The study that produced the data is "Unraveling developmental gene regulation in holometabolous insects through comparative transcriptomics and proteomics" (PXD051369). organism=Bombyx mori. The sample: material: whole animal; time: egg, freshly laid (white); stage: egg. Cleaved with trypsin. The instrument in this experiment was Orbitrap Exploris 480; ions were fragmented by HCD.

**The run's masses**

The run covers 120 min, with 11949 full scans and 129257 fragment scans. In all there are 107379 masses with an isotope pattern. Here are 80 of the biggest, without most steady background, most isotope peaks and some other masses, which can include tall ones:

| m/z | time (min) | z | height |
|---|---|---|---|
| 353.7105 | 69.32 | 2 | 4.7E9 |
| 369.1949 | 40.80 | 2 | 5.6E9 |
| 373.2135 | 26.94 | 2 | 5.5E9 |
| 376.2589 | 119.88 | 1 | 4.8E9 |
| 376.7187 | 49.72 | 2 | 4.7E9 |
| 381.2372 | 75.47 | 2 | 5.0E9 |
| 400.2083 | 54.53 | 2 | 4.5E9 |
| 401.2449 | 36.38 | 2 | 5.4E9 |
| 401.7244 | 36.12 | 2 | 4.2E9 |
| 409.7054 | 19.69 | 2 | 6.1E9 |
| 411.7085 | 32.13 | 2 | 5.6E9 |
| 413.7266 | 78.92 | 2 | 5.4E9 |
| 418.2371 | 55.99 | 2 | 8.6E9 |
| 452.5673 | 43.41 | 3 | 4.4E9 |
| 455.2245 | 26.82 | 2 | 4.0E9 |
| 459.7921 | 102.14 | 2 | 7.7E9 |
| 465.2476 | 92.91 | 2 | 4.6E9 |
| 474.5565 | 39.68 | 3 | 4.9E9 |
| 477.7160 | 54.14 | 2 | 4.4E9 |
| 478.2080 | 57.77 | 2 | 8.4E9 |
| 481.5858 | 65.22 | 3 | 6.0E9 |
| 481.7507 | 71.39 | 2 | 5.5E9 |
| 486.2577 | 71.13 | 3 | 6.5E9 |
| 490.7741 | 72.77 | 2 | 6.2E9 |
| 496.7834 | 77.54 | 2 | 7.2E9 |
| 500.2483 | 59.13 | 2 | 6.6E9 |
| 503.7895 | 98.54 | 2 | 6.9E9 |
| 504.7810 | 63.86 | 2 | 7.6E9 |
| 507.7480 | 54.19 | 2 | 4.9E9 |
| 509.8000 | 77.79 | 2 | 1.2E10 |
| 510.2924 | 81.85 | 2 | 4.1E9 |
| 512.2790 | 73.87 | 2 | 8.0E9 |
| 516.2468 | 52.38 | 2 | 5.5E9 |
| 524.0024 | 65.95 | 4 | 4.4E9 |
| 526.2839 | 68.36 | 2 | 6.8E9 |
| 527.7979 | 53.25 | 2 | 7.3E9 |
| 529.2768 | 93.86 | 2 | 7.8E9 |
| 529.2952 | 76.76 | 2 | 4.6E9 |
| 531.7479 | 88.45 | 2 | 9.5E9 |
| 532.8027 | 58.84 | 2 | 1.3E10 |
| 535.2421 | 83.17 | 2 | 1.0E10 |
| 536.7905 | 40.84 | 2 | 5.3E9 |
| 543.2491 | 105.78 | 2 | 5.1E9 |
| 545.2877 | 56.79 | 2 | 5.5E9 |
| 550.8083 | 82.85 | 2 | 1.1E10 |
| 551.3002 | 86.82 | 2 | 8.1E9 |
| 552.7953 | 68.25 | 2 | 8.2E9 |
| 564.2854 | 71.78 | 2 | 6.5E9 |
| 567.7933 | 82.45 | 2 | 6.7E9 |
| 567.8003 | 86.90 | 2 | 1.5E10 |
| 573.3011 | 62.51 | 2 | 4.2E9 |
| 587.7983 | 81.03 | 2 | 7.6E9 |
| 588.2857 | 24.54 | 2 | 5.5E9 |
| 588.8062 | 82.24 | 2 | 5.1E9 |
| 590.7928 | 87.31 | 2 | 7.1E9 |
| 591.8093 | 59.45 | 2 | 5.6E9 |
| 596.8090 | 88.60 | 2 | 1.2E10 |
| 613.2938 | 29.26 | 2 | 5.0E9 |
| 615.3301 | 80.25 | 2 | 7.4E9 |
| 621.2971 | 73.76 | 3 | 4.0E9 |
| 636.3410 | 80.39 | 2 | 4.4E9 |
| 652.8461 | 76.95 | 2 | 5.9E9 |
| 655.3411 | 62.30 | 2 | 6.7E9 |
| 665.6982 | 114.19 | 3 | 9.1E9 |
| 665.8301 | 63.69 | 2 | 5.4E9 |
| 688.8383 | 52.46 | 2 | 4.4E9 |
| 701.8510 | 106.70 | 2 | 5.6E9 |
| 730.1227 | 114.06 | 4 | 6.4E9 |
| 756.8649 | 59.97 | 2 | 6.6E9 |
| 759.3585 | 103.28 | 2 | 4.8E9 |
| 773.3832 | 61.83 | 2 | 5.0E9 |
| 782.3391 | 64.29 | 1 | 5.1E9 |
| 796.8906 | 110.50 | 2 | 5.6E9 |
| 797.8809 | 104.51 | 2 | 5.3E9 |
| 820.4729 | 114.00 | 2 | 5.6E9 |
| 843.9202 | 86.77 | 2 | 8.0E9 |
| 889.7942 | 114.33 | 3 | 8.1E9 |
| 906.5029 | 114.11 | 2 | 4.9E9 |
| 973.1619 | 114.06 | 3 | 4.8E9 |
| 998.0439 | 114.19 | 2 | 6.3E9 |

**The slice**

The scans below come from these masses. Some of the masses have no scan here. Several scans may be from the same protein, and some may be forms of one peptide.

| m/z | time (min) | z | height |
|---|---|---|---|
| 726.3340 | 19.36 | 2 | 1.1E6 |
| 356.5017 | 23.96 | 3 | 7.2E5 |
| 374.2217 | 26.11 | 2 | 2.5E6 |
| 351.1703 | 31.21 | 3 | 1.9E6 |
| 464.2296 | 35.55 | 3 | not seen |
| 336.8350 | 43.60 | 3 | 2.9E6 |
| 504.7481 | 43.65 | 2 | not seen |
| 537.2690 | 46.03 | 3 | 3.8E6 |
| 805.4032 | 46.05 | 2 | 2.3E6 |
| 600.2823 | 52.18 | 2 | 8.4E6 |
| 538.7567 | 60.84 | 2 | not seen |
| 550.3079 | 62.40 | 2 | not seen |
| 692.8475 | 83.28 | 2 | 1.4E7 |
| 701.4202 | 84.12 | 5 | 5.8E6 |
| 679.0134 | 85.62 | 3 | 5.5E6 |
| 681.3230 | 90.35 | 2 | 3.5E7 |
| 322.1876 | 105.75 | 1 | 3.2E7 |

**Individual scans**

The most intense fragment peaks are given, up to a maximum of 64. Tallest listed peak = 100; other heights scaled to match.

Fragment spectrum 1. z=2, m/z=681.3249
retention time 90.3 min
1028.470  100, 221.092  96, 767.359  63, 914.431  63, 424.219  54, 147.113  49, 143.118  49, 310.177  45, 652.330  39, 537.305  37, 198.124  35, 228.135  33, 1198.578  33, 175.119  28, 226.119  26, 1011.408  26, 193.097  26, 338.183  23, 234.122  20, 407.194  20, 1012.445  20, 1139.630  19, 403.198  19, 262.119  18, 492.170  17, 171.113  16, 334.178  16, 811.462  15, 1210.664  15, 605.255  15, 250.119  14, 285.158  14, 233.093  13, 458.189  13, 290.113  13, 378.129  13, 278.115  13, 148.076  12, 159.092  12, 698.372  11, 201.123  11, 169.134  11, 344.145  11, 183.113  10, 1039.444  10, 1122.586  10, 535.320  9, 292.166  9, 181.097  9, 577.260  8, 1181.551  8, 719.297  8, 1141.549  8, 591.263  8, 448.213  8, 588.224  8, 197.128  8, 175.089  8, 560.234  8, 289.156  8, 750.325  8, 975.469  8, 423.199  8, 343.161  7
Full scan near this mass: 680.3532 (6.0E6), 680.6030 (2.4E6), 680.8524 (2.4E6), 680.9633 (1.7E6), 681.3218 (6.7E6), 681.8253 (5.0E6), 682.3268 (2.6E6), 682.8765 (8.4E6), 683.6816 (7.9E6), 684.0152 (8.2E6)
ID: YGINFDDLNYK
Confidence: 99%
Source protein: Restnol dehydrogenase (A0A8R2DNS9)
Ion assignments:
1028.470  100 (y8+), 221.092  96 (b2+), 767.359  63 (y6+), 914.431  63 (y7+), 424.219  54 (y3+), 147.113  49 (y1+), 143.118  49 (internal GI-CO), 310.177  45 (y2+), 652.330  39 (y5+), 537.305  37 (y4+), 198.124  35 (unknown), 228.135  33 (internal IN), 1198.578  33 (y10+), 175.119  28 (unknown), 226.119  26 (unknown), 1011.408  26 (unknown), 193.097  26 (a2+), 338.183  23 (unknown), 234.122  20 (internal NF-CO), 407.194  20 (y3-NH3+), 1012.445  20 (unknown), 1139.630  19 (unknown), 403.198  19 (unknown), 262.119  18 (internal NF), 492.170  17 (internal NFDD), 171.113  16 (internal GI), 334.178  16 (b3+), 811.462  15 (unknown), 1210.664  15 (unknown), 605.255  15 (unknown), 250.119  14 (internal NY-CO), 285.158  14 (internal GIN), 233.093  13 (unknown), 458.189  13 (internal DDLN), 290.113  13 (unknown), 378.129  13 (internal FDD), 278.115  13 (internal NY), 148.076  12 (unknown), 159.092  12 (unknown), 698.372  11 (unknown), 201.123  11 (unknown), 169.134  11 (unknown), 344.145  11 (internal DDL), 183.113  10 (unknown), 1039.444  10 (unknown), 1122.586  10 (unknown), 535.320  9 (unknown), 292.166  9 (y2-H2O+), 181.097  9 (unknown), 577.260  8 (unknown), 1181.551  8 (y10-NH3+), 719.297  8 (unknown), 1141.549  8 (y9+), 591.263  8 (unknown), 448.213  8 (unknown), 588.224  8 (unknown), 197.128  8 (unknown), 175.089  8 (unknown), 560.234  8 (unknown), 289.156  8 (unknown), 750.325  8 (y6-NH3+), 975.469  8 (unknown), 423.199  8 (unknown), 343.161  7 (internal DLN)

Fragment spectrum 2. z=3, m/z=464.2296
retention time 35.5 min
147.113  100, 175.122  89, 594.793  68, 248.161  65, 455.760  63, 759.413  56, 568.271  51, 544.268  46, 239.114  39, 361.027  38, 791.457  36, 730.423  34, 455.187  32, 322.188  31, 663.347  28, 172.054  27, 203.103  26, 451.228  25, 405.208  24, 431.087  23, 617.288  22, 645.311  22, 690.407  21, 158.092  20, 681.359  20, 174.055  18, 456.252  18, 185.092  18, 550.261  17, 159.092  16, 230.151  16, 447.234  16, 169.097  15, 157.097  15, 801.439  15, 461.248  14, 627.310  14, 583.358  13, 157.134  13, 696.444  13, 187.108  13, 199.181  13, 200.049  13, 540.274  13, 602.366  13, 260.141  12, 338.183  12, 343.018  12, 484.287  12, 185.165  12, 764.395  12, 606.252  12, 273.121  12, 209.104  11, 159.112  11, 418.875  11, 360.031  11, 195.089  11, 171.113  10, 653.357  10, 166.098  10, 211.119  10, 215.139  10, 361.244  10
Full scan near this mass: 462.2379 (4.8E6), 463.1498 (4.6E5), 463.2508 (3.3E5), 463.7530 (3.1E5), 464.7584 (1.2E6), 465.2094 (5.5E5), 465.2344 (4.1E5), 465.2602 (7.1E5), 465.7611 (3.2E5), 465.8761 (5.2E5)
ID: TTTWQRPDTER
Confidence: 99%
Source protein: E3 ubiquitin-protein ligase (A0A8R2LUB2)
Ion assignments:
147.113  100 (unknown), 175.122  89 (y1+), 594.793  68 (y9++), 248.161  65 (unknown), 455.760  63 (unknown), 759.413  56 (unknown), 568.271  51 (unknown), 544.268  46 (b9++), 239.114  39 (unknown), 361.027  38 (unknown), 791.457  36 (unknown), 730.423  34 (unknown), 455.187  32 (unknown), 322.188  31 (unknown), 663.347  28 (unknown), 172.054  27 (unknown), 203.103  26 (b2+), 451.228  25 (y7++), 405.208  24 (y3+), 431.087  23 (unknown), 617.288  22 (y5+), 645.311  22 (y10++), 690.407  21 (unknown), 158.092  20 (y1-NH3+), 681.359  20 (unknown), 174.055  18 (unknown), 456.252  18 (unknown), 185.092  18 (b2-H2O+), 550.261  17 (unknown), 159.092  16 (Imm-W), 230.151  16 (unknown), 447.234  16 (unknown), 169.097  15 (unknown), 157.097  15 (unknown), 801.439  15 (unknown), 461.248  14 (unknown), 627.310  14 (unknown), 583.358  13 (unknown), 157.134  13 (unknown), 696.444  13 (unknown), 187.108  13 (unknown), 199.181  13 (unknown), 200.049  13 (unknown), 540.274  13 (unknown), 602.366  13 (unknown), 260.141  12 (unknown), 338.183  12 (unknown), 343.018  12 (unknown), 484.287  12 (unknown), 185.165  12 (unknown), 764.395  12 (unknown), 606.252  12 (unknown), 273.121  12 (unknown), 209.104  11 (unknown), 159.112  11 (unknown), 418.875  11 (unknown), 360.031  11 (unknown), 195.089  11 (unknown), 171.113  10 (unknown), 653.357  10 (unknown), 166.098  10 (unknown), 211.119  10 (unknown), 215.139  10 (unknown), 361.244  10 (unknown)
Looks chimeric with: HTTDLLTK (2+), giving y1+ 147.113, b2+ 239.114, y2+ 248.161, y3+ 361.244, b4+ 455.187, b5+ 568.271, b6+ 681.359, y6+ 690.407

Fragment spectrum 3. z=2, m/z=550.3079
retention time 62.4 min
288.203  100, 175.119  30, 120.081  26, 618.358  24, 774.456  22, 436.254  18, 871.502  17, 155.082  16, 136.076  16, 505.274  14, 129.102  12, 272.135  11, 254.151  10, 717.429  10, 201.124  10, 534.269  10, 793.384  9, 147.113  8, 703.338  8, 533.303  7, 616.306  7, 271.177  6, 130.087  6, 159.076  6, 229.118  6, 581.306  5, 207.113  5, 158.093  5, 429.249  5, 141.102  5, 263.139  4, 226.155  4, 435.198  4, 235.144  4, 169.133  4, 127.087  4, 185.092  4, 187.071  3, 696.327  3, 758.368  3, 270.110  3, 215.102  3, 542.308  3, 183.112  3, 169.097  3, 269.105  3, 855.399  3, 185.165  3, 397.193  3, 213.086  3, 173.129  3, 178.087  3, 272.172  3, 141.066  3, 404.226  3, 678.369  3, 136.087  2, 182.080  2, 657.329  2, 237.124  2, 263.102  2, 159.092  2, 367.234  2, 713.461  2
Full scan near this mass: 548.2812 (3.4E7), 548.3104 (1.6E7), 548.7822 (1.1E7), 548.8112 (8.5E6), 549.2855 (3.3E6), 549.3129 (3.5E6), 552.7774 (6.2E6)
ID: IDPGVLTQTR
Confidence: 99%
Source protein: E3 ubiquitin-protein ligase (A0A8R2LUB2)
Ion assignments:
288.203  100 (unknown), 175.119  30 (y1+), 120.081  26 (unknown), 618.358  24 (y5+), 774.456  22 (y7+), 436.254  18 (y8++), 871.502  17 (y8+), 155.082  16 (unknown), 136.076  16 (unknown), 505.274  14 (y4+), 129.102  12 (unknown), 272.135  11 (unknown), 254.151  10 (internal PGV), 717.429  10 (y6+), 201.124  10 (a2+), 534.269  10 (unknown), 793.384  9 (unknown), 147.113  8 (unknown), 703.338  8 (unknown), 533.303  7 (unknown), 616.306  7 (unknown), 271.177  6 (unknown), 130.087  6 (unknown), 159.076  6 (unknown), 229.118  6 (b2+), 581.306  5 (unknown), 207.113  5 (unknown), 158.093  5 (y1-NH3+), 429.249  5 (unknown), 141.102  5 (unknown), 263.139  4 (unknown), 226.155  4 (unknown), 435.198  4 (unknown), 235.144  4 (unknown), 169.133  4 (unknown), 127.087  4 (unknown), 185.092  4 (unknown), 187.071  3 (unknown), 696.327  3 (unknown), 758.368  3 (unknown), 270.110  3 (internal DPG), 215.102  3 (unknown), 542.308  3 (unknown), 183.112  3 (unknown), 169.097  3 (unknown), 269.105  3 (unknown), 855.399  3 (unknown), 185.165  3 (unknown), 397.193  3 (unknown), 213.086  3 (unknown), 173.129  3 (unknown), 178.087  3 (unknown), 272.172  3 (unknown), 141.066  3 (unknown), 404.226  3 (y3+), 678.369  3 (unknown), 136.087  2 (unknown), 182.080  2 (unknown), 657.329  2 (unknown), 237.124  2 (unknown), 263.102  2 (unknown), 159.092  2 (unknown), 367.234  2 (internal PGVL), 713.461  2 (unknown)

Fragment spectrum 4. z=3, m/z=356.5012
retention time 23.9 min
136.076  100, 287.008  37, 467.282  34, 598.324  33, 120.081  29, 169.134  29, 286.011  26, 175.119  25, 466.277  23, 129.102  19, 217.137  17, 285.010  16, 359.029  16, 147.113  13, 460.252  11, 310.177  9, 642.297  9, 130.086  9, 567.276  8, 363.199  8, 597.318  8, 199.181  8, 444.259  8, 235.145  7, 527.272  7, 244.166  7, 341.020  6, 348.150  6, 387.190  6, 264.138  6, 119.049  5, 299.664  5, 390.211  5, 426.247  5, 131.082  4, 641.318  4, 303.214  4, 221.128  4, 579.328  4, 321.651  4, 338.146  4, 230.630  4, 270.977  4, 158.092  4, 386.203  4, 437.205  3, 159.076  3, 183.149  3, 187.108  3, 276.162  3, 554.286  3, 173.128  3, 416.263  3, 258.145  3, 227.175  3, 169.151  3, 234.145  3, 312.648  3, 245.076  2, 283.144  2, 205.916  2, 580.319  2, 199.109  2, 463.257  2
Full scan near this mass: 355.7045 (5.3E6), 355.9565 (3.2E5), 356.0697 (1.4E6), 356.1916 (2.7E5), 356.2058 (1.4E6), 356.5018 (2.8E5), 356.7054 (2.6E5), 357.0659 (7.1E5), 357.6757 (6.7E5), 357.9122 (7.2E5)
ID: YYVDHNTR
Confidence: 99%
Source protein: E3 ubiquitin-protein ligase (A0A8R2LUB2)
Ion assignments:
136.076  100 (Imm-Y), 287.008  37 (unknown), 467.282  34 (unknown), 598.324  33 (unknown), 120.081  29 (unknown), 169.134  29 (unknown), 286.011  26 (unknown), 175.119  25 (y1+), 466.277  23 (unknown), 129.102  19 (unknown), 217.137  17 (unknown), 285.010  16 (unknown), 359.029  16 (unknown), 147.113  13 (unknown), 460.252  11 (unknown), 310.177  9 (unknown), 642.297  9 (y5+), 130.086  9 (unknown), 567.276  8 (unknown), 363.199  8 (unknown), 597.318  8 (unknown), 199.181  8 (unknown), 444.259  8 (unknown), 235.145  7 (unknown), 527.272  7 (y4+), 244.166  7 (unknown), 341.020  6 (unknown), 348.150  6 (unknown), 387.190  6 (unknown), 264.138  6 (y4++), 119.049  5 (unknown), 299.664  5 (unknown), 390.211  5 (y3+), 426.247  5 (unknown), 131.082  4 (unknown), 641.318  4 (unknown), 303.214  4 (unknown), 221.128  4 (unknown), 579.328  4 (unknown), 321.651  4 (y5++), 338.146  4 (unknown), 230.630  4 (unknown), 270.977  4 (unknown), 158.092  4 (y1-NH3+), 386.203  4 (unknown), 437.205  3 (unknown), 159.076  3 (unknown), 183.149  3 (unknown), 187.108  3 (unknown), 276.162  3 (unknown), 554.286  3 (unknown), 173.128  3 (unknown), 416.263  3 (unknown), 258.145  3 (unknown), 227.175  3 (unknown), 169.151  3 (unknown), 234.145  3 (unknown), 312.648  3 (y5-H2O++), 245.076  2 (unknown), 283.144  2 (unknown), 205.916  2 (unknown), 580.319  2 (unknown), 199.109  2 (unknown), 463.257  2 (unknown)

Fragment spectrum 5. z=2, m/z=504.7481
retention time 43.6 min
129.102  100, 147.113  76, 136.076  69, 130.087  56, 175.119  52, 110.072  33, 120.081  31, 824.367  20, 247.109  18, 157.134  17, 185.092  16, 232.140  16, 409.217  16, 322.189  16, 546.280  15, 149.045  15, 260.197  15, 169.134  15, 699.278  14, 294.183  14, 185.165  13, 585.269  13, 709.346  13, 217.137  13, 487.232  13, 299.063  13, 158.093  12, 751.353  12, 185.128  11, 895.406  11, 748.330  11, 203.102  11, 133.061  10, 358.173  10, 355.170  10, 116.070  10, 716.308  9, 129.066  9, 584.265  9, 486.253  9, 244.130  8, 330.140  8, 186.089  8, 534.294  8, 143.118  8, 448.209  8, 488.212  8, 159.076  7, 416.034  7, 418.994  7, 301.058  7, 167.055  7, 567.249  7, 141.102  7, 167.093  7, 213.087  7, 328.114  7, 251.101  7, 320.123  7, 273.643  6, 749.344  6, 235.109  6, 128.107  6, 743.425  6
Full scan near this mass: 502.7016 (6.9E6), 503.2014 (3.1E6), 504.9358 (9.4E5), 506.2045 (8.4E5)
ID: LADYHSFR
Confidence: 99%
Source protein: E3 ubiquitin-protein ligase (A0A8R2LUB2)
Ion assignments:
129.102  100 (unknown), 147.113  76 (unknown), 136.076  69 (Imm-Y), 130.087  56 (unknown), 175.119  52 (y1+), 110.072  33 (Imm-H), 120.081  31 (Imm-F), 824.367  20 (y6+), 247.109  18 (unknown), 157.134  17 (a2+), 185.092  16 (unknown), 232.140  16 (unknown), 409.217  16 (y3+), 322.189  16 (y2+), 546.280  15 (y4+), 149.045  15 (unknown), 260.197  15 (unknown), 169.134  15 (unknown), 699.278  14 (unknown), 294.183  14 (unknown), 185.165  13 (unknown), 585.269  13 (unknown), 709.346  13 (y5+), 217.137  13 (unknown), 487.232  13 (unknown), 299.063  13 (unknown), 158.093  12 (y1-NH3+), 751.353  12 (unknown), 185.128  11 (b2+), 895.406  11 (y7+), 748.330  11 (unknown), 203.102  11 (unknown), 133.061  10 (unknown), 358.173  10 (unknown), 355.170  10 (y5++), 116.070  10 (unknown), 716.308  9 (unknown), 129.066  9 (unknown), 584.265  9 (unknown), 486.253  9 (unknown), 244.130  8 (unknown), 330.140  8 (unknown), 186.089  8 (unknown), 534.294  8 (unknown), 143.118  8 (unknown), 448.209  8 (y7++), 488.212  8 (unknown), 159.076  7 (unknown), 416.034  7 (unknown), 418.994  7 (unknown), 301.058  7 (unknown), 167.055  7 (unknown), 567.249  7 (unknown), 141.102  7 (unknown), 167.093  7 (unknown), 213.087  7 (unknown), 328.114  7 (unknown), 251.101  7 (unknown), 320.123  7 (unknown), 273.643  6 (y4++), 749.344  6 (unknown), 235.109  6 (unknown), 128.107  6 (unknown), 743.425  6 (unknown)

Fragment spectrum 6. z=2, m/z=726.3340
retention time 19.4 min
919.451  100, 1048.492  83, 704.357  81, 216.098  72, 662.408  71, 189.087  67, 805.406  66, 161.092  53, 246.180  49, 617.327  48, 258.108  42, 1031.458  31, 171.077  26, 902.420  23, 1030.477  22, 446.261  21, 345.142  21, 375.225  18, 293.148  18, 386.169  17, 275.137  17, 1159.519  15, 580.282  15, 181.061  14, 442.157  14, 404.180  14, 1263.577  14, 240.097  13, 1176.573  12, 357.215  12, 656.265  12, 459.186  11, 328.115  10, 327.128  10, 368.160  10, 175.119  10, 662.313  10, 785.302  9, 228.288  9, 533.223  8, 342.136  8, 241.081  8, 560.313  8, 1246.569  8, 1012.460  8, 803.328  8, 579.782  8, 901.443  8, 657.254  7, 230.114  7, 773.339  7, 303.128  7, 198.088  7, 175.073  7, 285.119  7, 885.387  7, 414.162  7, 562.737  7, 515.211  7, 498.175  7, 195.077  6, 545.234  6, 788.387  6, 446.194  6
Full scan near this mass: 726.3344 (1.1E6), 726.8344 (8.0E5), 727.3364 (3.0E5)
ID: TSSQENTSGNAEVK
Confidence: 99%
Source protein: E3 ubiquitin-protein ligase (A0A8R2LUB2)
Ion assignments:
919.451  100 (y9+), 1048.492  83 (y10+), 704.357  81 (y7+), 216.098  72 (internal SQ), 662.408  71 (unknown), 189.087  67 (b2+), 805.406  66 (y8+), 161.092  53 (a2+), 246.180  49 (y2+), 617.327  48 (y6+), 258.108  42 (b3-H2O+), 1031.458  31 (y10-NH3+), 171.077  26 (b2-H2O+), 902.420  23 (y9-NH3+), 1030.477  22 (y10-H2O+), 446.261  21 (y4+), 345.142  21 (internal SQE), 375.225  18 (y3+), 293.148  18 (unknown), 386.169  17 (b4-H2O+), 275.137  17 (unknown), 1159.519  15 (y11-NH3+), 580.282  15 (unknown), 181.061  14 (unknown), 442.157  14 (unknown), 404.180  14 (b4+), 1263.577  14 (y12+), 240.097  13 (unknown), 1176.573  12 (unknown), 357.215  12 (y3-H2O+), 656.265  12 (unknown), 459.186  11 (internal SQEN), 328.115  10 (unknown), 327.128  10 (internal SQE-H2O), 368.160  10 (unknown), 175.119  10 (unknown), 662.313  10 (unknown), 785.302  9 (unknown), 228.288  9 (unknown), 533.223  8 (b5+), 342.136  8 (unknown), 241.081  8 (unknown), 560.313  8 (unknown), 1246.569  8 (y12-NH3+), 1012.460  8 (unknown), 803.328  8 (unknown), 579.782  8 (unknown), 901.443  8 (y9-H2O+), 657.254  7 (unknown), 230.114  7 (unknown), 773.339  7 (unknown), 303.128  7 (internal SSQ), 198.088  7 (internal SQ-H2O), 175.073  7 (internal SS), 285.119  7 (internal SSQ-H2O), 885.387  7 (unknown), 414.162  7 (unknown), 562.737  7 (unknown), 515.211  7 (b5-H2O+), 498.175  7 (unknown), 195.077  6 (unknown), 545.234  6 (unknown), 788.387  6 (y8-NH3+), 446.194  6 (unknown)

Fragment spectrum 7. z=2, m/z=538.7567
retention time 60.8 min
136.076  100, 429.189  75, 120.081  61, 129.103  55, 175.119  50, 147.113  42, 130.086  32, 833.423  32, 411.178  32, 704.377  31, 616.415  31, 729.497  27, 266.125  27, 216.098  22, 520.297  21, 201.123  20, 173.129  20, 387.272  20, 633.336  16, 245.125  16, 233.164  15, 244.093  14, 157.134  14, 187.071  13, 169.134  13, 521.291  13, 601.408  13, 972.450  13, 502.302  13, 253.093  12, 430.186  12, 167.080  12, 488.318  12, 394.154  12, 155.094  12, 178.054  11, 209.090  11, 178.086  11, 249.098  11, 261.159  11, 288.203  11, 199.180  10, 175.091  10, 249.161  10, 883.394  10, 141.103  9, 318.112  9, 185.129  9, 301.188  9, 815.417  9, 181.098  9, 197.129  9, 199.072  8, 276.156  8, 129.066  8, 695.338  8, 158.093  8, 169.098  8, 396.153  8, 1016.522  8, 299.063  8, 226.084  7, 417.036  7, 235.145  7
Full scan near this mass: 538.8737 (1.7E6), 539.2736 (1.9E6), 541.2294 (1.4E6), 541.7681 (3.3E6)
ID: NEEAMDVLR
Confidence: 99%
Source protein: Calponin-homology (CH) domain-containing protein (A0A8R1WE79)
Ion assignments:
136.076  100 (unknown), 429.189  75 (unknown), 120.081  61 (unknown), 129.103  55 (unknown), 175.119  50 (y1+), 147.113  42 (unknown), 130.086  32 (unknown), 833.423  32 (y7+), 411.178  32 (unknown), 704.377  31 (y6+), 616.415  31 (unknown), 729.497  27 (unknown), 266.125  27 (unknown), 216.098  22 (a2+), 520.297  21 (unknown), 201.123  20 (unknown), 173.129  20 (unknown), 387.272  20 (y3+), 633.336  16 (y5+), 245.125  16 (unknown), 233.164  15 (unknown), 244.093  14 (b2+), 157.134  14 (unknown), 187.071  13 (unknown), 169.134  13 (unknown), 521.291  13 (unknown), 601.408  13 (unknown), 972.450  13 (unknown), 502.302  13 (y4+), 253.093  12 (unknown), 430.186  12 (unknown), 167.080  12 (unknown), 488.318  12 (unknown), 394.154  12 (unknown), 155.094  12 (unknown), 178.054  11 (unknown), 209.090  11 (unknown), 178.086  11 (unknown), 249.098  11 (unknown), 261.159  11 (unknown), 288.203  11 (y2+), 199.180  10 (unknown), 175.091  10 (unknown), 249.161  10 (unknown), 883.394  10 (unknown), 141.103  9 (unknown), 318.112  9 (unknown), 185.129  9 (unknown), 301.188  9 (unknown), 815.417  9 (y7-H2O+), 181.098  9 (unknown), 197.129  9 (unknown), 199.072  8 (unknown), 276.156  8 (unknown), 129.066  8 (unknown), 695.338  8 (unknown), 158.093  8 (y1-NH3+), 169.098  8 (unknown), 396.153  8 (unknown), 1016.522  8 (unknown), 299.063  8 (unknown), 226.084  7 (b2-H2O+), 417.036  7 (unknown), 235.145  7 (unknown)

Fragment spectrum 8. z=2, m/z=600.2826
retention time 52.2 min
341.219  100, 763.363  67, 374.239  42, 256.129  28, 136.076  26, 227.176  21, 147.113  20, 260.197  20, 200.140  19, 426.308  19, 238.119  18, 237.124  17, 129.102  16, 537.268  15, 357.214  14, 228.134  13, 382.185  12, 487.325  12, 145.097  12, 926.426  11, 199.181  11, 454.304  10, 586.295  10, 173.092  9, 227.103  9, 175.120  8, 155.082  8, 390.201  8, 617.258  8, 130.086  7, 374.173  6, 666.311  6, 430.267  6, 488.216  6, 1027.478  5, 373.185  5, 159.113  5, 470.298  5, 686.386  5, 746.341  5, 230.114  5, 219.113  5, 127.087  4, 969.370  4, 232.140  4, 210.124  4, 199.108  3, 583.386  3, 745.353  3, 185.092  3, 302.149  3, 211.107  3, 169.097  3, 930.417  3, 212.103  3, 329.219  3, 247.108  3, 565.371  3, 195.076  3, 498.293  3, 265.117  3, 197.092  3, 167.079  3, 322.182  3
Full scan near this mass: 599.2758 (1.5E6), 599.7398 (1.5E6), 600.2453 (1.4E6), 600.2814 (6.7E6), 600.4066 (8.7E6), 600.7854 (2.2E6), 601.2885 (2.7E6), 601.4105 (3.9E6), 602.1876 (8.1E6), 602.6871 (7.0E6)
ID: ATTYPEFNEK
Confidence: 99%
Source protein: TIN-ag-RP (100144548, A0MA79)
Ion assignments:
341.219  100 (unknown), 763.363  67 (y6+), 374.239  42 (unknown), 256.129  28 (b3-H2O+), 136.076  26 (Imm-Y), 227.176  21 (unknown), 147.113  20 (y1+), 260.197  20 (unknown), 200.140  19 (unknown), 426.308  19 (unknown), 238.119  18 (unknown), 237.124  17 (unknown), 129.102  16 (y1-H2O+), 537.268  15 (y4+), 357.214  14 (unknown), 228.134  13 (unknown), 382.185  12 (y6++), 487.325  12 (unknown), 145.097  12 (a2+), 926.426  11 (y7+), 199.181  11 (unknown), 454.304  10 (unknown), 586.295  10 (unknown), 173.092  9 (b2+), 227.103  9 (unknown), 175.120  8 (unknown), 155.082  8 (b2-H2O+), 390.201  8 (y3+), 617.258  8 (internal PEFNE), 130.086  7 (y1-NH3+), 374.173  6 (internal PEF), 666.311  6 (y5+), 430.267  6 (unknown), 488.216  6 (internal PEFN), 1027.478  5 (y8+), 373.185  5 (unknown), 159.113  5 (unknown), 470.298  5 (unknown), 686.386  5 (unknown), 746.341  5 (y6-NH3+), 230.114  5 (unknown), 219.113  5 (unknown), 127.087  4 (unknown), 969.370  4 (unknown), 232.140  4 (unknown), 210.124  4 (unknown), 199.108  3 (unknown), 583.386  3 (unknown), 745.353  3 (y6-H2O+), 185.092  3 (unknown), 302.149  3 (unknown), 211.107  3 (unknown), 169.097  3 (unknown), 930.417  3 (unknown), 212.103  3 (unknown), 329.219  3 (unknown), 247.108  3 (unknown), 565.371  3 (unknown), 195.076  3 (unknown), 498.293  3 (unknown), 265.117  3 (unknown), 197.092  3 (unknown), 167.079  3 (unknown), 322.182  3 (unknown)

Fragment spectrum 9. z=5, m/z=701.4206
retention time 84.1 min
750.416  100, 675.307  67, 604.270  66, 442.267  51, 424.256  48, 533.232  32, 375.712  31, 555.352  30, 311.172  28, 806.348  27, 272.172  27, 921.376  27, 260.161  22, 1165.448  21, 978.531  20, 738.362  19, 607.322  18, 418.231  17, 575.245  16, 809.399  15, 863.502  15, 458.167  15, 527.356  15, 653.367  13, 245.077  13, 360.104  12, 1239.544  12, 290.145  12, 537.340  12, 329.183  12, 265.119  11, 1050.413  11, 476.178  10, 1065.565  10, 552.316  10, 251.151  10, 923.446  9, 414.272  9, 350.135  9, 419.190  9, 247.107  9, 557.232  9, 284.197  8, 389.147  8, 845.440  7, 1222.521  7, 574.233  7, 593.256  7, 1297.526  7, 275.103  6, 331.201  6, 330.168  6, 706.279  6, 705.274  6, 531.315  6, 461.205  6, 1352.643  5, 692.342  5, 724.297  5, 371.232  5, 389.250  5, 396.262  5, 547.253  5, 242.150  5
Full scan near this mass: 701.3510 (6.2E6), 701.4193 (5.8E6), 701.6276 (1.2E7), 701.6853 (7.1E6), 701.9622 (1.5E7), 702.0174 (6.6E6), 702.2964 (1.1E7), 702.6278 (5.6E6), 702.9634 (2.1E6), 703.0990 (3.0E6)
ID: unassigned
A peptide near this m/z would explain some peaks: LHENLMANNSDLPTYLTR (3+), giving b2+ 251.151, y3+ 389.250, y4+ 552.316, b5+ 607.322, b6+ 738.362, y6+ 750.416, b7+ 809.399, y7+ 863.502, b8+ 923.446, y8+ 978.531, y9+ 1065.565, b11+ 1239.544

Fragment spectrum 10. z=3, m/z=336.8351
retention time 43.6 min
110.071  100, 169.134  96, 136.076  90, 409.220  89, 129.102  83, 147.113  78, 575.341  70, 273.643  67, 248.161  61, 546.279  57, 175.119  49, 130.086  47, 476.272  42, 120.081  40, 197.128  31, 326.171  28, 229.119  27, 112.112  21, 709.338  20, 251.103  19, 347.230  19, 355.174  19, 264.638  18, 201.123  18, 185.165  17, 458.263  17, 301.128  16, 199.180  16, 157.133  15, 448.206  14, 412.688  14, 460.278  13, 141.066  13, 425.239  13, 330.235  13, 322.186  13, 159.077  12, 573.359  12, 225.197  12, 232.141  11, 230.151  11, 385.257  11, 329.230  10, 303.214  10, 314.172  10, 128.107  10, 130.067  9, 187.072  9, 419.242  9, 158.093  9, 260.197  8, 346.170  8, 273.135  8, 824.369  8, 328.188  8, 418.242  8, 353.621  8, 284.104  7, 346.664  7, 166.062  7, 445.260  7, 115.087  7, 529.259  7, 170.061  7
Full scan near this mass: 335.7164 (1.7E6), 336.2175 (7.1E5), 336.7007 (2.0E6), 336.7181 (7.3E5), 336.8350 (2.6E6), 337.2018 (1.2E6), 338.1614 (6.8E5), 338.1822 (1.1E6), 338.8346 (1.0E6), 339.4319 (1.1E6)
Same neutral mass as scan 5, in a different charge state and at about the same time. Shared peaks include that scan's y2+, y3+, y4+, y4++, y5+, y5++, y6+ and y7++.
ID: LADYHSFR
Confidence: 99%
Source protein: E3 ubiquitin-protein ligase (A0A8R2LUB2)
Ion assignments:
110.071  100 (Imm-H), 169.134  96 (unknown), 136.076  90 (Imm-Y), 409.220  89 (y3+), 129.102  83 (unknown), 147.113  78 (unknown), 575.341  70 (unknown), 273.643  67 (y4++), 248.161  61 (unknown), 546.279  57 (y4+), 175.119  49 (y1+), 130.086  47 (unknown), 476.272  42 (unknown), 120.081  40 (Imm-F), 197.128  31 (unknown), 326.171  28 (unknown), 229.119  27 (unknown), 112.112  21 (unknown), 709.338  20 (y5+), 251.103  19 (unknown), 347.230  19 (unknown), 355.174  19 (y5++), 264.638  18 (y4-H2O++), 201.123  18 (unknown), 185.165  17 (unknown), 458.263  17 (unknown), 301.128  16 (unknown), 199.180  16 (unknown), 157.133  15 (a2+), 448.206  14 (y7++), 412.688  14 (y6++), 460.278  13 (unknown), 141.066  13 (unknown), 425.239  13 (unknown), 330.235  13 (unknown), 322.186  13 (y2+), 159.077  12 (unknown), 573.359  12 (unknown), 225.197  12 (unknown), 232.141  11 (unknown), 230.151  11 (unknown), 385.257  11 (unknown), 329.230  10 (unknown), 303.214  10 (unknown), 314.172  10 (unknown), 128.107  10 (unknown), 130.067  9 (unknown), 187.072  9 (unknown), 419.242  9 (unknown), 158.093  9 (y1-NH3+), 260.197  8 (unknown), 346.170  8 (y5-H2O++), 273.135  8 (unknown), 824.369  8 (y6+), 328.188  8 (unknown), 418.242  8 (unknown), 353.621  8 (unknown), 284.104  7 (unknown), 346.664  7 (y5-NH3++), 166.062  7 (unknown), 445.260  7 (unknown), 115.087  7 (unknown), 529.259  7 (unknown), 170.061  7 (unknown)

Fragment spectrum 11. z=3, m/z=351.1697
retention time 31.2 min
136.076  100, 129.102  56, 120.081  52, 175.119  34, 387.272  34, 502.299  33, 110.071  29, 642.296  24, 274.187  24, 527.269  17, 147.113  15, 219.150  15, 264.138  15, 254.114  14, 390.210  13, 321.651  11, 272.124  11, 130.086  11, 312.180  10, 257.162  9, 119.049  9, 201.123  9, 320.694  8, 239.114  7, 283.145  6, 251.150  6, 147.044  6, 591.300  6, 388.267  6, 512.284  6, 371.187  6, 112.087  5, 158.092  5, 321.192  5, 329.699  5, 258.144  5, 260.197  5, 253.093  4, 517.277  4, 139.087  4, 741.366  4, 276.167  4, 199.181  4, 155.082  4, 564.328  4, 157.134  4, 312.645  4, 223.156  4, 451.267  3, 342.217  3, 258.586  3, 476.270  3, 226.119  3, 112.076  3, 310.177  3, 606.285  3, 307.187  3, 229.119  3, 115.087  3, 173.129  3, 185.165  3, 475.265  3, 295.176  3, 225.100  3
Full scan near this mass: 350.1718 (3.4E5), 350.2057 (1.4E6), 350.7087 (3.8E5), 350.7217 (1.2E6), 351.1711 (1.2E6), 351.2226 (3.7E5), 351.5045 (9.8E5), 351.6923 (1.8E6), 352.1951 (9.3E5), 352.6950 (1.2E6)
ID: YFVDHNTR
Confidence: 99%
Source protein: E3 ubiquitin-protein ligase (A0A8R2LUB2)
Ion assignments:
136.076  100 (Imm-Y), 129.102  56 (unknown), 120.081  52 (Imm-F), 175.119  34 (y1+), 387.272  34 (unknown), 502.299  33 (unknown), 110.071  29 (Imm-H), 642.296  24 (y5+), 274.187  24 (unknown), 527.269  17 (y4+), 147.113  15 (unknown), 219.150  15 (unknown), 264.138  15 (y4++), 254.114  14 (unknown), 390.210  13 (y3+), 321.651  11 (y5++), 272.124  11 (unknown), 130.086  11 (unknown), 312.180  10 (unknown), 257.162  9 (unknown), 119.049  9 (unknown), 201.123  9 (unknown), 320.694  8 (unknown), 239.114  7 (unknown), 283.145  6 (a2+), 251.150  6 (unknown), 147.044  6 (unknown), 591.300  6 (unknown), 388.267  6 (unknown), 512.284  6 (unknown), 371.187  6 (y6++), 112.087  5 (Imm-R-NH3), 158.092  5 (y1-NH3+), 321.192  5 (unknown), 329.699  5 (unknown), 258.144  5 (unknown), 260.197  5 (unknown), 253.093  4 (internal DH), 517.277  4 (unknown), 139.087  4 (unknown), 741.366  4 (y6+), 276.167  4 (y2+), 199.181  4 (unknown), 155.082  4 (unknown), 564.328  4 (unknown), 157.134  4 (unknown), 312.645  4 (y5-H2O++), 223.156  4 (unknown), 451.267  3 (unknown), 342.217  3 (unknown), 258.586  3 (unknown), 476.270  3 (unknown), 226.119  3 (unknown), 112.076  3 (unknown), 310.177  3 (unknown), 606.285  3 (unknown), 307.187  3 (unknown), 229.119  3 (unknown), 115.087  3 (unknown), 173.129  3 (unknown), 185.165  3 (unknown), 475.265  3 (unknown), 295.176  3 (unknown), 225.100  3 (internal DH-CO)

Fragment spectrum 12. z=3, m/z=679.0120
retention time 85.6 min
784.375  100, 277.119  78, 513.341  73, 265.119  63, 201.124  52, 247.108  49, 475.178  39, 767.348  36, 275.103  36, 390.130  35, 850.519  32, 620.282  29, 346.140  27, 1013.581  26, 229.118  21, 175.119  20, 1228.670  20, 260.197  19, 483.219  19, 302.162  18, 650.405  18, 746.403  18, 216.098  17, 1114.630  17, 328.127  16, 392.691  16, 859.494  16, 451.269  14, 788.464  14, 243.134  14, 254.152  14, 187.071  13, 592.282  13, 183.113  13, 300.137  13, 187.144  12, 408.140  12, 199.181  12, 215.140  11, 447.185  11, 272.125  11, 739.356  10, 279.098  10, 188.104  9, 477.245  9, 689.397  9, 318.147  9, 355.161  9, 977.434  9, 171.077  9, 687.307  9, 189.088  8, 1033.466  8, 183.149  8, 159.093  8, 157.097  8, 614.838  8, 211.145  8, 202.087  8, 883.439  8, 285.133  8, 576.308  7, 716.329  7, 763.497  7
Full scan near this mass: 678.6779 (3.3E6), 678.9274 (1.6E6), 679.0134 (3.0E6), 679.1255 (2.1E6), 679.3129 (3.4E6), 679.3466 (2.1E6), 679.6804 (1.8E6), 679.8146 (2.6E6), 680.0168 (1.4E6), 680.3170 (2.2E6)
ID: EYDIEGVNTYSLHPGVIK with an M+1 precursor
Confidence: 99%
Source protein: Restnol dehydrogenase (A0A8R2DNS9)
Ion assignments:
784.375  100 (unknown), 277.119  78 (unknown), 513.341  73 (y5+), 265.119  63 (a2+), 201.124  52 (unknown), 247.108  49 (unknown), 475.178  39 (unknown), 767.348  36 (unknown), 275.103  36 (b2-H2O+), 390.130  35 (b3-H2O+), 850.519  32 (y8+), 620.282  29 (unknown), 346.140  27 (unknown), 1013.581  26 (y9+), 229.118  21 (unknown), 175.119  20 (unknown), 1228.670  20 (y11+), 260.197  19 (y2+), 483.219  19 (unknown), 302.162  18 (unknown), 650.405  18 (y6+), 746.403  18 (unknown), 216.098  17 (unknown), 1114.630  17 (y10+), 328.127  16 (unknown), 392.691  16 (unknown), 859.494  16 (unknown), 451.269  14 (unknown), 788.464  14 (unknown), 243.134  14 (unknown), 254.152  14 (internal PGV), 187.071  13 (unknown), 592.282  13 (unknown), 183.113  13 (unknown), 300.137  13 (unknown), 187.144  12 (unknown), 408.140  12 (b3+), 199.181  12 (unknown), 215.140  11 (unknown), 447.185  11 (unknown), 272.125  11 (unknown), 739.356  10 (unknown), 279.098  10 (unknown), 188.104  9 (unknown), 477.245  9 (unknown), 689.397  9 (unknown), 318.147  9 (unknown), 355.161  9 (unknown), 977.434  9 (unknown), 171.077  9 (unknown), 687.307  9 (unknown), 189.088  8 (unknown), 1033.466  8 (unknown), 183.149  8 (unknown), 159.093  8 (unknown), 157.097  8 (unknown), 614.838  8 (y11++), 211.145  8 (unknown), 202.087  8 (unknown), 883.439  8 (unknown), 285.133  8 (unknown), 576.308  7 (unknown), 716.329  7 (unknown), 763.497  7 (y7+)

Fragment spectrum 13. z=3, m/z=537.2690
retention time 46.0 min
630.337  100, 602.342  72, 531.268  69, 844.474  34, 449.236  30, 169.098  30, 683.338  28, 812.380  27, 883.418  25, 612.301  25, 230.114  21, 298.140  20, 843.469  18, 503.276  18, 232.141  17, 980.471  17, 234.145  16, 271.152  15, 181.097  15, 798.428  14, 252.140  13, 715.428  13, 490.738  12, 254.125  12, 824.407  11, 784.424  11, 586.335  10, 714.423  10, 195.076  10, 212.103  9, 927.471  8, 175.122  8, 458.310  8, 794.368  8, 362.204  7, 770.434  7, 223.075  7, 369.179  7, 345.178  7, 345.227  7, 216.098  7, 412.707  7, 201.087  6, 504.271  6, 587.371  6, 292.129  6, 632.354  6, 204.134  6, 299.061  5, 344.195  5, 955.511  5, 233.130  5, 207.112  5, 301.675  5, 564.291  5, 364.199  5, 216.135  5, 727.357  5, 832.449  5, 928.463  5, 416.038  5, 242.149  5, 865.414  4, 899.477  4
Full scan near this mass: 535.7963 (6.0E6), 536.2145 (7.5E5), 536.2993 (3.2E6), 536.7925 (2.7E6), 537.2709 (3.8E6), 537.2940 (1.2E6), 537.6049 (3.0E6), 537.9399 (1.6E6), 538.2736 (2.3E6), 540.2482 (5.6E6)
ID: NRPYVPAEAYSQSK
Confidence: 99%
Source protein: Restnol dehydrogenase (A0A8R2DNS9)
Ion assignments:
630.337  100 (b5+), 602.342  72 (a5+), 531.268  69 (b4+), 844.474  34 (unknown), 449.236  30 (y4+), 169.098  30 (internal PA), 683.338  28 (y6+), 812.380  27 (y7+), 883.418  25 (y8+), 612.301  25 (y5+), 230.114  21 (unknown), 298.140  20 (y5-NH3++), 843.469  18 (unknown), 503.276  18 (a4+), 232.141  17 (unknown), 980.471  17 (y9+), 234.145  16 (y2+), 271.152  15 (b2+), 181.097  15 (unknown), 798.428  14 (b7+), 252.140  13 (unknown), 715.428  13 (unknown), 490.738  12 (y9++), 254.125  12 (b2-NH3+), 824.407  11 (unknown), 784.424  11 (unknown), 586.335  10 (unknown), 714.423  10 (unknown), 195.076  10 (unknown), 212.103  9 (unknown), 927.471  8 (b8+), 175.122  8 (unknown), 458.310  8 (unknown), 794.368  8 (y7-H2O+), 362.204  7 (y3+), 770.434  7 (a7+), 223.075  7 (unknown), 369.179  7 (internal PAEA), 345.178  7 (y3-NH3+), 345.227  7 (unknown), 216.098  7 (internal SQ), 412.707  7 (unknown), 201.087  6 (internal AE), 504.271  6 (unknown), 587.371  6 (unknown), 292.129  6 (unknown), 632.354  6 (unknown), 204.134  6 (unknown), 299.061  5 (unknown), 344.195  5 (y3-H2O+), 955.511  5 (unknown), 233.130  5 (unknown), 207.112  5 (unknown), 301.675  5 (unknown), 564.291  5 (unknown), 364.199  5 (b6++), 216.135  5 (y2-H2O+), 727.357  5 (unknown), 832.449  5 (unknown), 928.463  5 (unknown), 416.038  5 (unknown), 242.149  5 (unknown), 865.414  4 (y8-H2O+), 899.477  4 (a8+)
Looks chimeric with: TQEQQLIGR (2+), giving b2+ 230.114, y2+ 232.141, y3+ 345.227, y4+ 458.310, y6+ 714.423, y7+ 843.469

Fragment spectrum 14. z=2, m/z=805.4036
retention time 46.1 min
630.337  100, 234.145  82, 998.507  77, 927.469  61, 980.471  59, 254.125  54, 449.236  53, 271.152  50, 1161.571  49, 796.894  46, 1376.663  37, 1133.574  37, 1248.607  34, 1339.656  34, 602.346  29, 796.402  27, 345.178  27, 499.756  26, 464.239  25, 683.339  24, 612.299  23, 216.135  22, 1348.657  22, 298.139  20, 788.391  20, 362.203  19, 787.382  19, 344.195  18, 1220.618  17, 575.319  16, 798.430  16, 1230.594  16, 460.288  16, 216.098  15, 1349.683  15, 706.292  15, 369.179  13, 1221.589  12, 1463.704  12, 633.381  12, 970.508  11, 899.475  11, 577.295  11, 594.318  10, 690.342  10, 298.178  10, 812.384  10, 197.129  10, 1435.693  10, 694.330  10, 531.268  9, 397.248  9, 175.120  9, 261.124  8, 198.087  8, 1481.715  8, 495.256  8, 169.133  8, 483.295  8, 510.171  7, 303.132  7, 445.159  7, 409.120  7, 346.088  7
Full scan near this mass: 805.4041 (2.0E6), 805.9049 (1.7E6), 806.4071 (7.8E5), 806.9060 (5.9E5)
Same neutral mass as scan 13, in a different charge state and at about the same time. Recurring here: that scan's b8+, y2+, y3+, y4+, y5+, y6+, y7+ and y9+.
ID: NRPYVPAEAYSQSK
Confidence: 99%
Source protein: Restnol dehydrogenase (A0A8R2DNS9)
Ion assignments:
630.337  100 (b5+), 234.145  82 (y2+), 998.507  77 (b9+), 927.469  61 (b8+), 980.471  59 (y9+), 254.125  54 (b2-NH3+), 449.236  53 (y4+), 271.152  50 (b2+), 1161.571  49 (b10+), 796.894  46 (precursor-NH3++), 1376.663  37 (b12+), 1133.574  37 (a10+), 1248.607  34 (b11+), 1339.656  34 (y12+), 602.346  29 (a5+), 796.402  27 (precursor-H2O++), 345.178  27 (y3-NH3+), 499.756  26 (b9++), 464.239  25 (b8++), 683.339  24 (y6+), 612.299  23 (y5+), 216.135  22 (y2-H2O+), 1348.657  22 (unknown), 298.139  20 (internal PAE), 788.391  20 (unknown), 362.203  19 (y3+), 787.382  19 (unknown), 344.195  18 (y3-H2O+), 1220.618  17 (unknown), 575.319  16 (unknown), 798.430  16 (b7+), 1230.594  16 (b11-H2O+), 460.288  16 (unknown), 216.098  15 (internal SQ), 1349.683  15 (unknown), 706.292  15 (unknown), 369.179  13 (internal PAEA), 1221.589  12 (unknown), 1463.704  12 (b13+), 633.381  12 (unknown), 970.508  11 (a9+), 899.475  11 (a8+), 577.295  11 (unknown), 594.318  10 (unknown), 690.342  10 (unknown), 298.178  10 (unknown), 812.384  10 (y7+), 197.129  10 (internal VP), 1435.693  10 (a13+), 694.330  10 (unknown), 531.268  9 (b4+), 397.248  9 (unknown), 175.120  9 (unknown), 261.124  8 (internal PY), 198.087  8 (internal SQ-H2O), 1481.715  8 (unknown), 495.256  8 (unknown), 169.133  8 (internal VP-CO), 483.295  8 (unknown), 510.171  7 (unknown), 303.132  7 (internal SQS), 445.159  7 (unknown), 409.120  7 (unknown), 346.088  7 (unknown)

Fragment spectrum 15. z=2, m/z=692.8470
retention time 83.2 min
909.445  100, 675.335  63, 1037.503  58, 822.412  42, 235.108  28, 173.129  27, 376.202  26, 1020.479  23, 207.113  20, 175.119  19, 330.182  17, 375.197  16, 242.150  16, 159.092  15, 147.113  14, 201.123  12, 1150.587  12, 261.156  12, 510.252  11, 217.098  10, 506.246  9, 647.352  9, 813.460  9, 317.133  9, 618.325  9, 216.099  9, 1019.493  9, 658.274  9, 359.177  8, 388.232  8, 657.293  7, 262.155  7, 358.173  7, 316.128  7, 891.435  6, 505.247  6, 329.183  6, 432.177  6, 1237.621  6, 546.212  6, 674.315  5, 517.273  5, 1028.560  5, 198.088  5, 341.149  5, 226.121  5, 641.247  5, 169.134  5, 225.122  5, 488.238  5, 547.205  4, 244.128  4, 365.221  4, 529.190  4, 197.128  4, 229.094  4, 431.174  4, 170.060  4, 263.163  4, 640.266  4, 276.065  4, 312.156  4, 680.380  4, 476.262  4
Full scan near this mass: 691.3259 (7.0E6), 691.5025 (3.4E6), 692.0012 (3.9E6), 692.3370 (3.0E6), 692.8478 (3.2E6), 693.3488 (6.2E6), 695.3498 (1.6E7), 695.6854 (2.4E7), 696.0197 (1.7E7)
ID: FSIQSFGTENVR
Confidence: 99%
Source protein: TIN-ag-RP (100144548, A0MA79)
Ion assignments:
909.445  100 (y8+), 675.335  63 (unknown), 1037.503  58 (y9+), 822.412  42 (y7+), 235.108  28 (b2+), 173.129  27 (internal SI-CO), 376.202  26 (unknown), 1020.479  23 (y9-NH3+), 207.113  20 (a2+), 175.119  19 (y1+), 330.182  17 (b3-H2O+), 375.197  16 (unknown), 242.150  16 (internal IQ), 159.092  15 (unknown), 147.113  14 (unknown), 201.123  12 (internal SI), 1150.587  12 (y10+), 261.156  12 (unknown), 510.252  11 (y9-H2O++), 217.098  10 (b2-H2O+), 506.246  9 (unknown), 647.352  9 (unknown), 813.460  9 (unknown), 317.133  9 (unknown), 618.325  9 (y5+), 216.099  9 (internal QS), 1019.493  9 (y9-H2O+), 658.274  9 (unknown), 359.177  8 (unknown), 388.232  8 (y3+), 657.293  7 (unknown), 262.155  7 (unknown), 358.173  7 (unknown), 316.128  7 (unknown), 891.435  6 (y8-H2O+), 505.247  6 (unknown), 329.183  6 (internal SIQ), 432.177  6 (unknown), 1237.621  6 (y11+), 546.212  6 (unknown), 674.315  5 (unknown), 517.273  5 (y4+), 1028.560  5 (unknown), 198.088  5 (internal QS-H2O), 341.149  5 (unknown), 226.121  5 (unknown), 641.247  5 (unknown), 169.134  5 (unknown), 225.122  5 (unknown), 488.238  5 (unknown), 547.205  4 (unknown), 244.128  4 (unknown), 365.221  4 (unknown), 529.190  4 (unknown), 197.128  4 (unknown), 229.094  4 (unknown), 431.174  4 (unknown), 170.060  4 (unknown), 263.163  4 (unknown), 640.266  4 (unknown), 276.065  4 (unknown), 312.156  4 (unknown), 680.380  4 (unknown), 476.262  4 (unknown)

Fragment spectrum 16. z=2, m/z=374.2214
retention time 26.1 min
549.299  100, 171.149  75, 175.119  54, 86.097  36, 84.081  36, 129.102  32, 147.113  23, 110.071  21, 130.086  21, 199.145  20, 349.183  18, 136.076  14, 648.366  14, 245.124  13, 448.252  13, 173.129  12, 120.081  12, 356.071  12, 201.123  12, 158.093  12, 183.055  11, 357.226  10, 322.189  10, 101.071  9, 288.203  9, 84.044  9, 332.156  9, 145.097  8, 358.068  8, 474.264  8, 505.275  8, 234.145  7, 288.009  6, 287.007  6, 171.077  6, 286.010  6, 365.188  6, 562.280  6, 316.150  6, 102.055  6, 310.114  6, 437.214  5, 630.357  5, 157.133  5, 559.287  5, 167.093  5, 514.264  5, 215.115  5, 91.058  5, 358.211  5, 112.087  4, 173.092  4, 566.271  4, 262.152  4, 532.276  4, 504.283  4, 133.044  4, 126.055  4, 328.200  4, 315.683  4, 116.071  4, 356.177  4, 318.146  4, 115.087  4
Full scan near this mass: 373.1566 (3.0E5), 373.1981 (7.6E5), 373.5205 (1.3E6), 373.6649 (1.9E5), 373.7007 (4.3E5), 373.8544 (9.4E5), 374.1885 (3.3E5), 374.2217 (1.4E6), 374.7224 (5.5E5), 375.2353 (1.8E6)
ID: VVTVSSR
Confidence: 99%
Source protein: Restnol dehydrogenase (A0A8R2DNS9)
Ion assignments:
549.299  100 (y5+), 171.149  75 (a2+), 175.119  54 (y1+), 86.097  36 (unknown), 84.081  36 (unknown), 129.102  32 (unknown), 147.113  23 (unknown), 110.071  21 (unknown), 130.086  21 (unknown), 199.145  20 (b2+), 349.183  18 (y3+), 136.076  14 (unknown), 648.366  14 (y6+), 245.124  13 (y2-NH3+), 448.252  13 (y4+), 173.129  12 (internal VT-CO), 120.081  12 (unknown), 356.071  12 (unknown), 201.123  12 (internal VT), 158.093  12 (y1-NH3+), 183.055  11 (unknown), 357.226  10 (unknown), 322.189  10 (unknown), 101.071  9 (unknown), 288.203  9 (unknown), 84.044  9 (unknown), 332.156  9 (y3-NH3+), 145.097  8 (unknown), 358.068  8 (unknown), 474.264  8 (unknown), 505.275  8 (unknown), 234.145  7 (unknown), 288.009  6 (unknown), 287.007  6 (unknown), 171.077  6 (unknown), 286.010  6 (unknown), 365.188  6 (unknown), 562.280  6 (unknown), 316.150  6 (unknown), 102.055  6 (unknown), 310.114  6 (unknown), 437.214  5 (unknown), 630.357  5 (y6-H2O+), 157.133  5 (unknown), 559.287  5 (unknown), 167.093  5 (unknown), 514.264  5 (unknown), 215.115  5 (unknown), 91.058  5 (unknown), 358.211  5 (unknown), 112.087  4 (Imm-R-NH3), 173.092  4 (unknown), 566.271  4 (unknown), 262.152  4 (y2+), 532.276  4 (y5-NH3+), 504.283  4 (unknown), 133.044  4 (unknown), 126.055  4 (unknown), 328.200  4 (unknown), 315.683  4 (y6-H2O++), 116.071  4 (unknown), 356.177  4 (unknown), 318.146  4 (unknown), 115.087  4 (unknown)

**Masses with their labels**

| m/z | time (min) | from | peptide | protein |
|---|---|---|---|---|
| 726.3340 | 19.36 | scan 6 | TSSQENTSGNAEVK | E3 ubiquitin-protein ligase (A0A8R2LUB2) |
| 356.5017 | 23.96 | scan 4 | YYVDHNTR | E3 ubiquitin-protein ligase (A0A8R2LUB2) |
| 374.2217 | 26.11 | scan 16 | VVTVSSR | Restnol dehydrogenase (A0A8R2DNS9) |
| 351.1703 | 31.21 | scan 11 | YFVDHNTR | E3 ubiquitin-protein ligase (A0A8R2LUB2) |
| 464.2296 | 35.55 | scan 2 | TTTWQRPDTER | E3 ubiquitin-protein ligase (A0A8R2LUB2) |
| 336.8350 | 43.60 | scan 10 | LADYHSFR | E3 ubiquitin-protein ligase (A0A8R2LUB2) |
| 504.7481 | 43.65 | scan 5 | LADYHSFR | E3 ubiquitin-protein ligase (A0A8R2LUB2) |
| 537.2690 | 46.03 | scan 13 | NRPYVPAEAYSQSK | Restnol dehydrogenase (A0A8R2DNS9) |
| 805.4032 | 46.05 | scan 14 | NRPYVPAEAYSQSK | Restnol dehydrogenase (A0A8R2DNS9) |
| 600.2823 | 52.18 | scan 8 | ATTYPEFNEK | TIN-ag-RP (A0MA79) |
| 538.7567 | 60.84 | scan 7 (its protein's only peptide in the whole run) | NEEAMDVLR | Calponin-homology (CH) domain-containing protein (A0A8R1WE79) (rests on one peptide) |
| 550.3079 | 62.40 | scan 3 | IDPGVLTQTR | E3 ubiquitin-protein ligase (A0A8R2LUB2) |
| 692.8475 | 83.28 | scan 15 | FSIQSFGTENVR | TIN-ag-RP (A0MA79) |
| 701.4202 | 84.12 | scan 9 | unlabelled | - |
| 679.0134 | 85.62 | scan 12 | EYDIEGVNTYSLHPGVIK with an M+1 precursor | Restnol dehydrogenase (A0A8R2DNS9) |
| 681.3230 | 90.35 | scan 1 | YGINFDDLNYK | Restnol dehydrogenase (A0A8R2DNS9) |
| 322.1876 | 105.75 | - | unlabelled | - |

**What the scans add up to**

- Scans 1, 12, 13, 14 and 16: 4 peptides of Restnol dehydrogenase (A0A8R2DNS9). These scans cover residues 162-168, 173-197 and 213-230 of its 332 residues.
- Scans 2, 3, 4, 5, 6, 10 and 11: 6 peptides of E3 ubiquitin-protein ligase (A0A8R2LUB2). These scans cover residues 82-89, 124-137, 150-159, 275-282, 315-325 and 445-452 of its 856 residues.
- Scans 8 and 15: 2 peptides of TIN-ag-RP (100144548, A0MA79). These scans cover residues 148-157 and 224-235 of its 404 residues.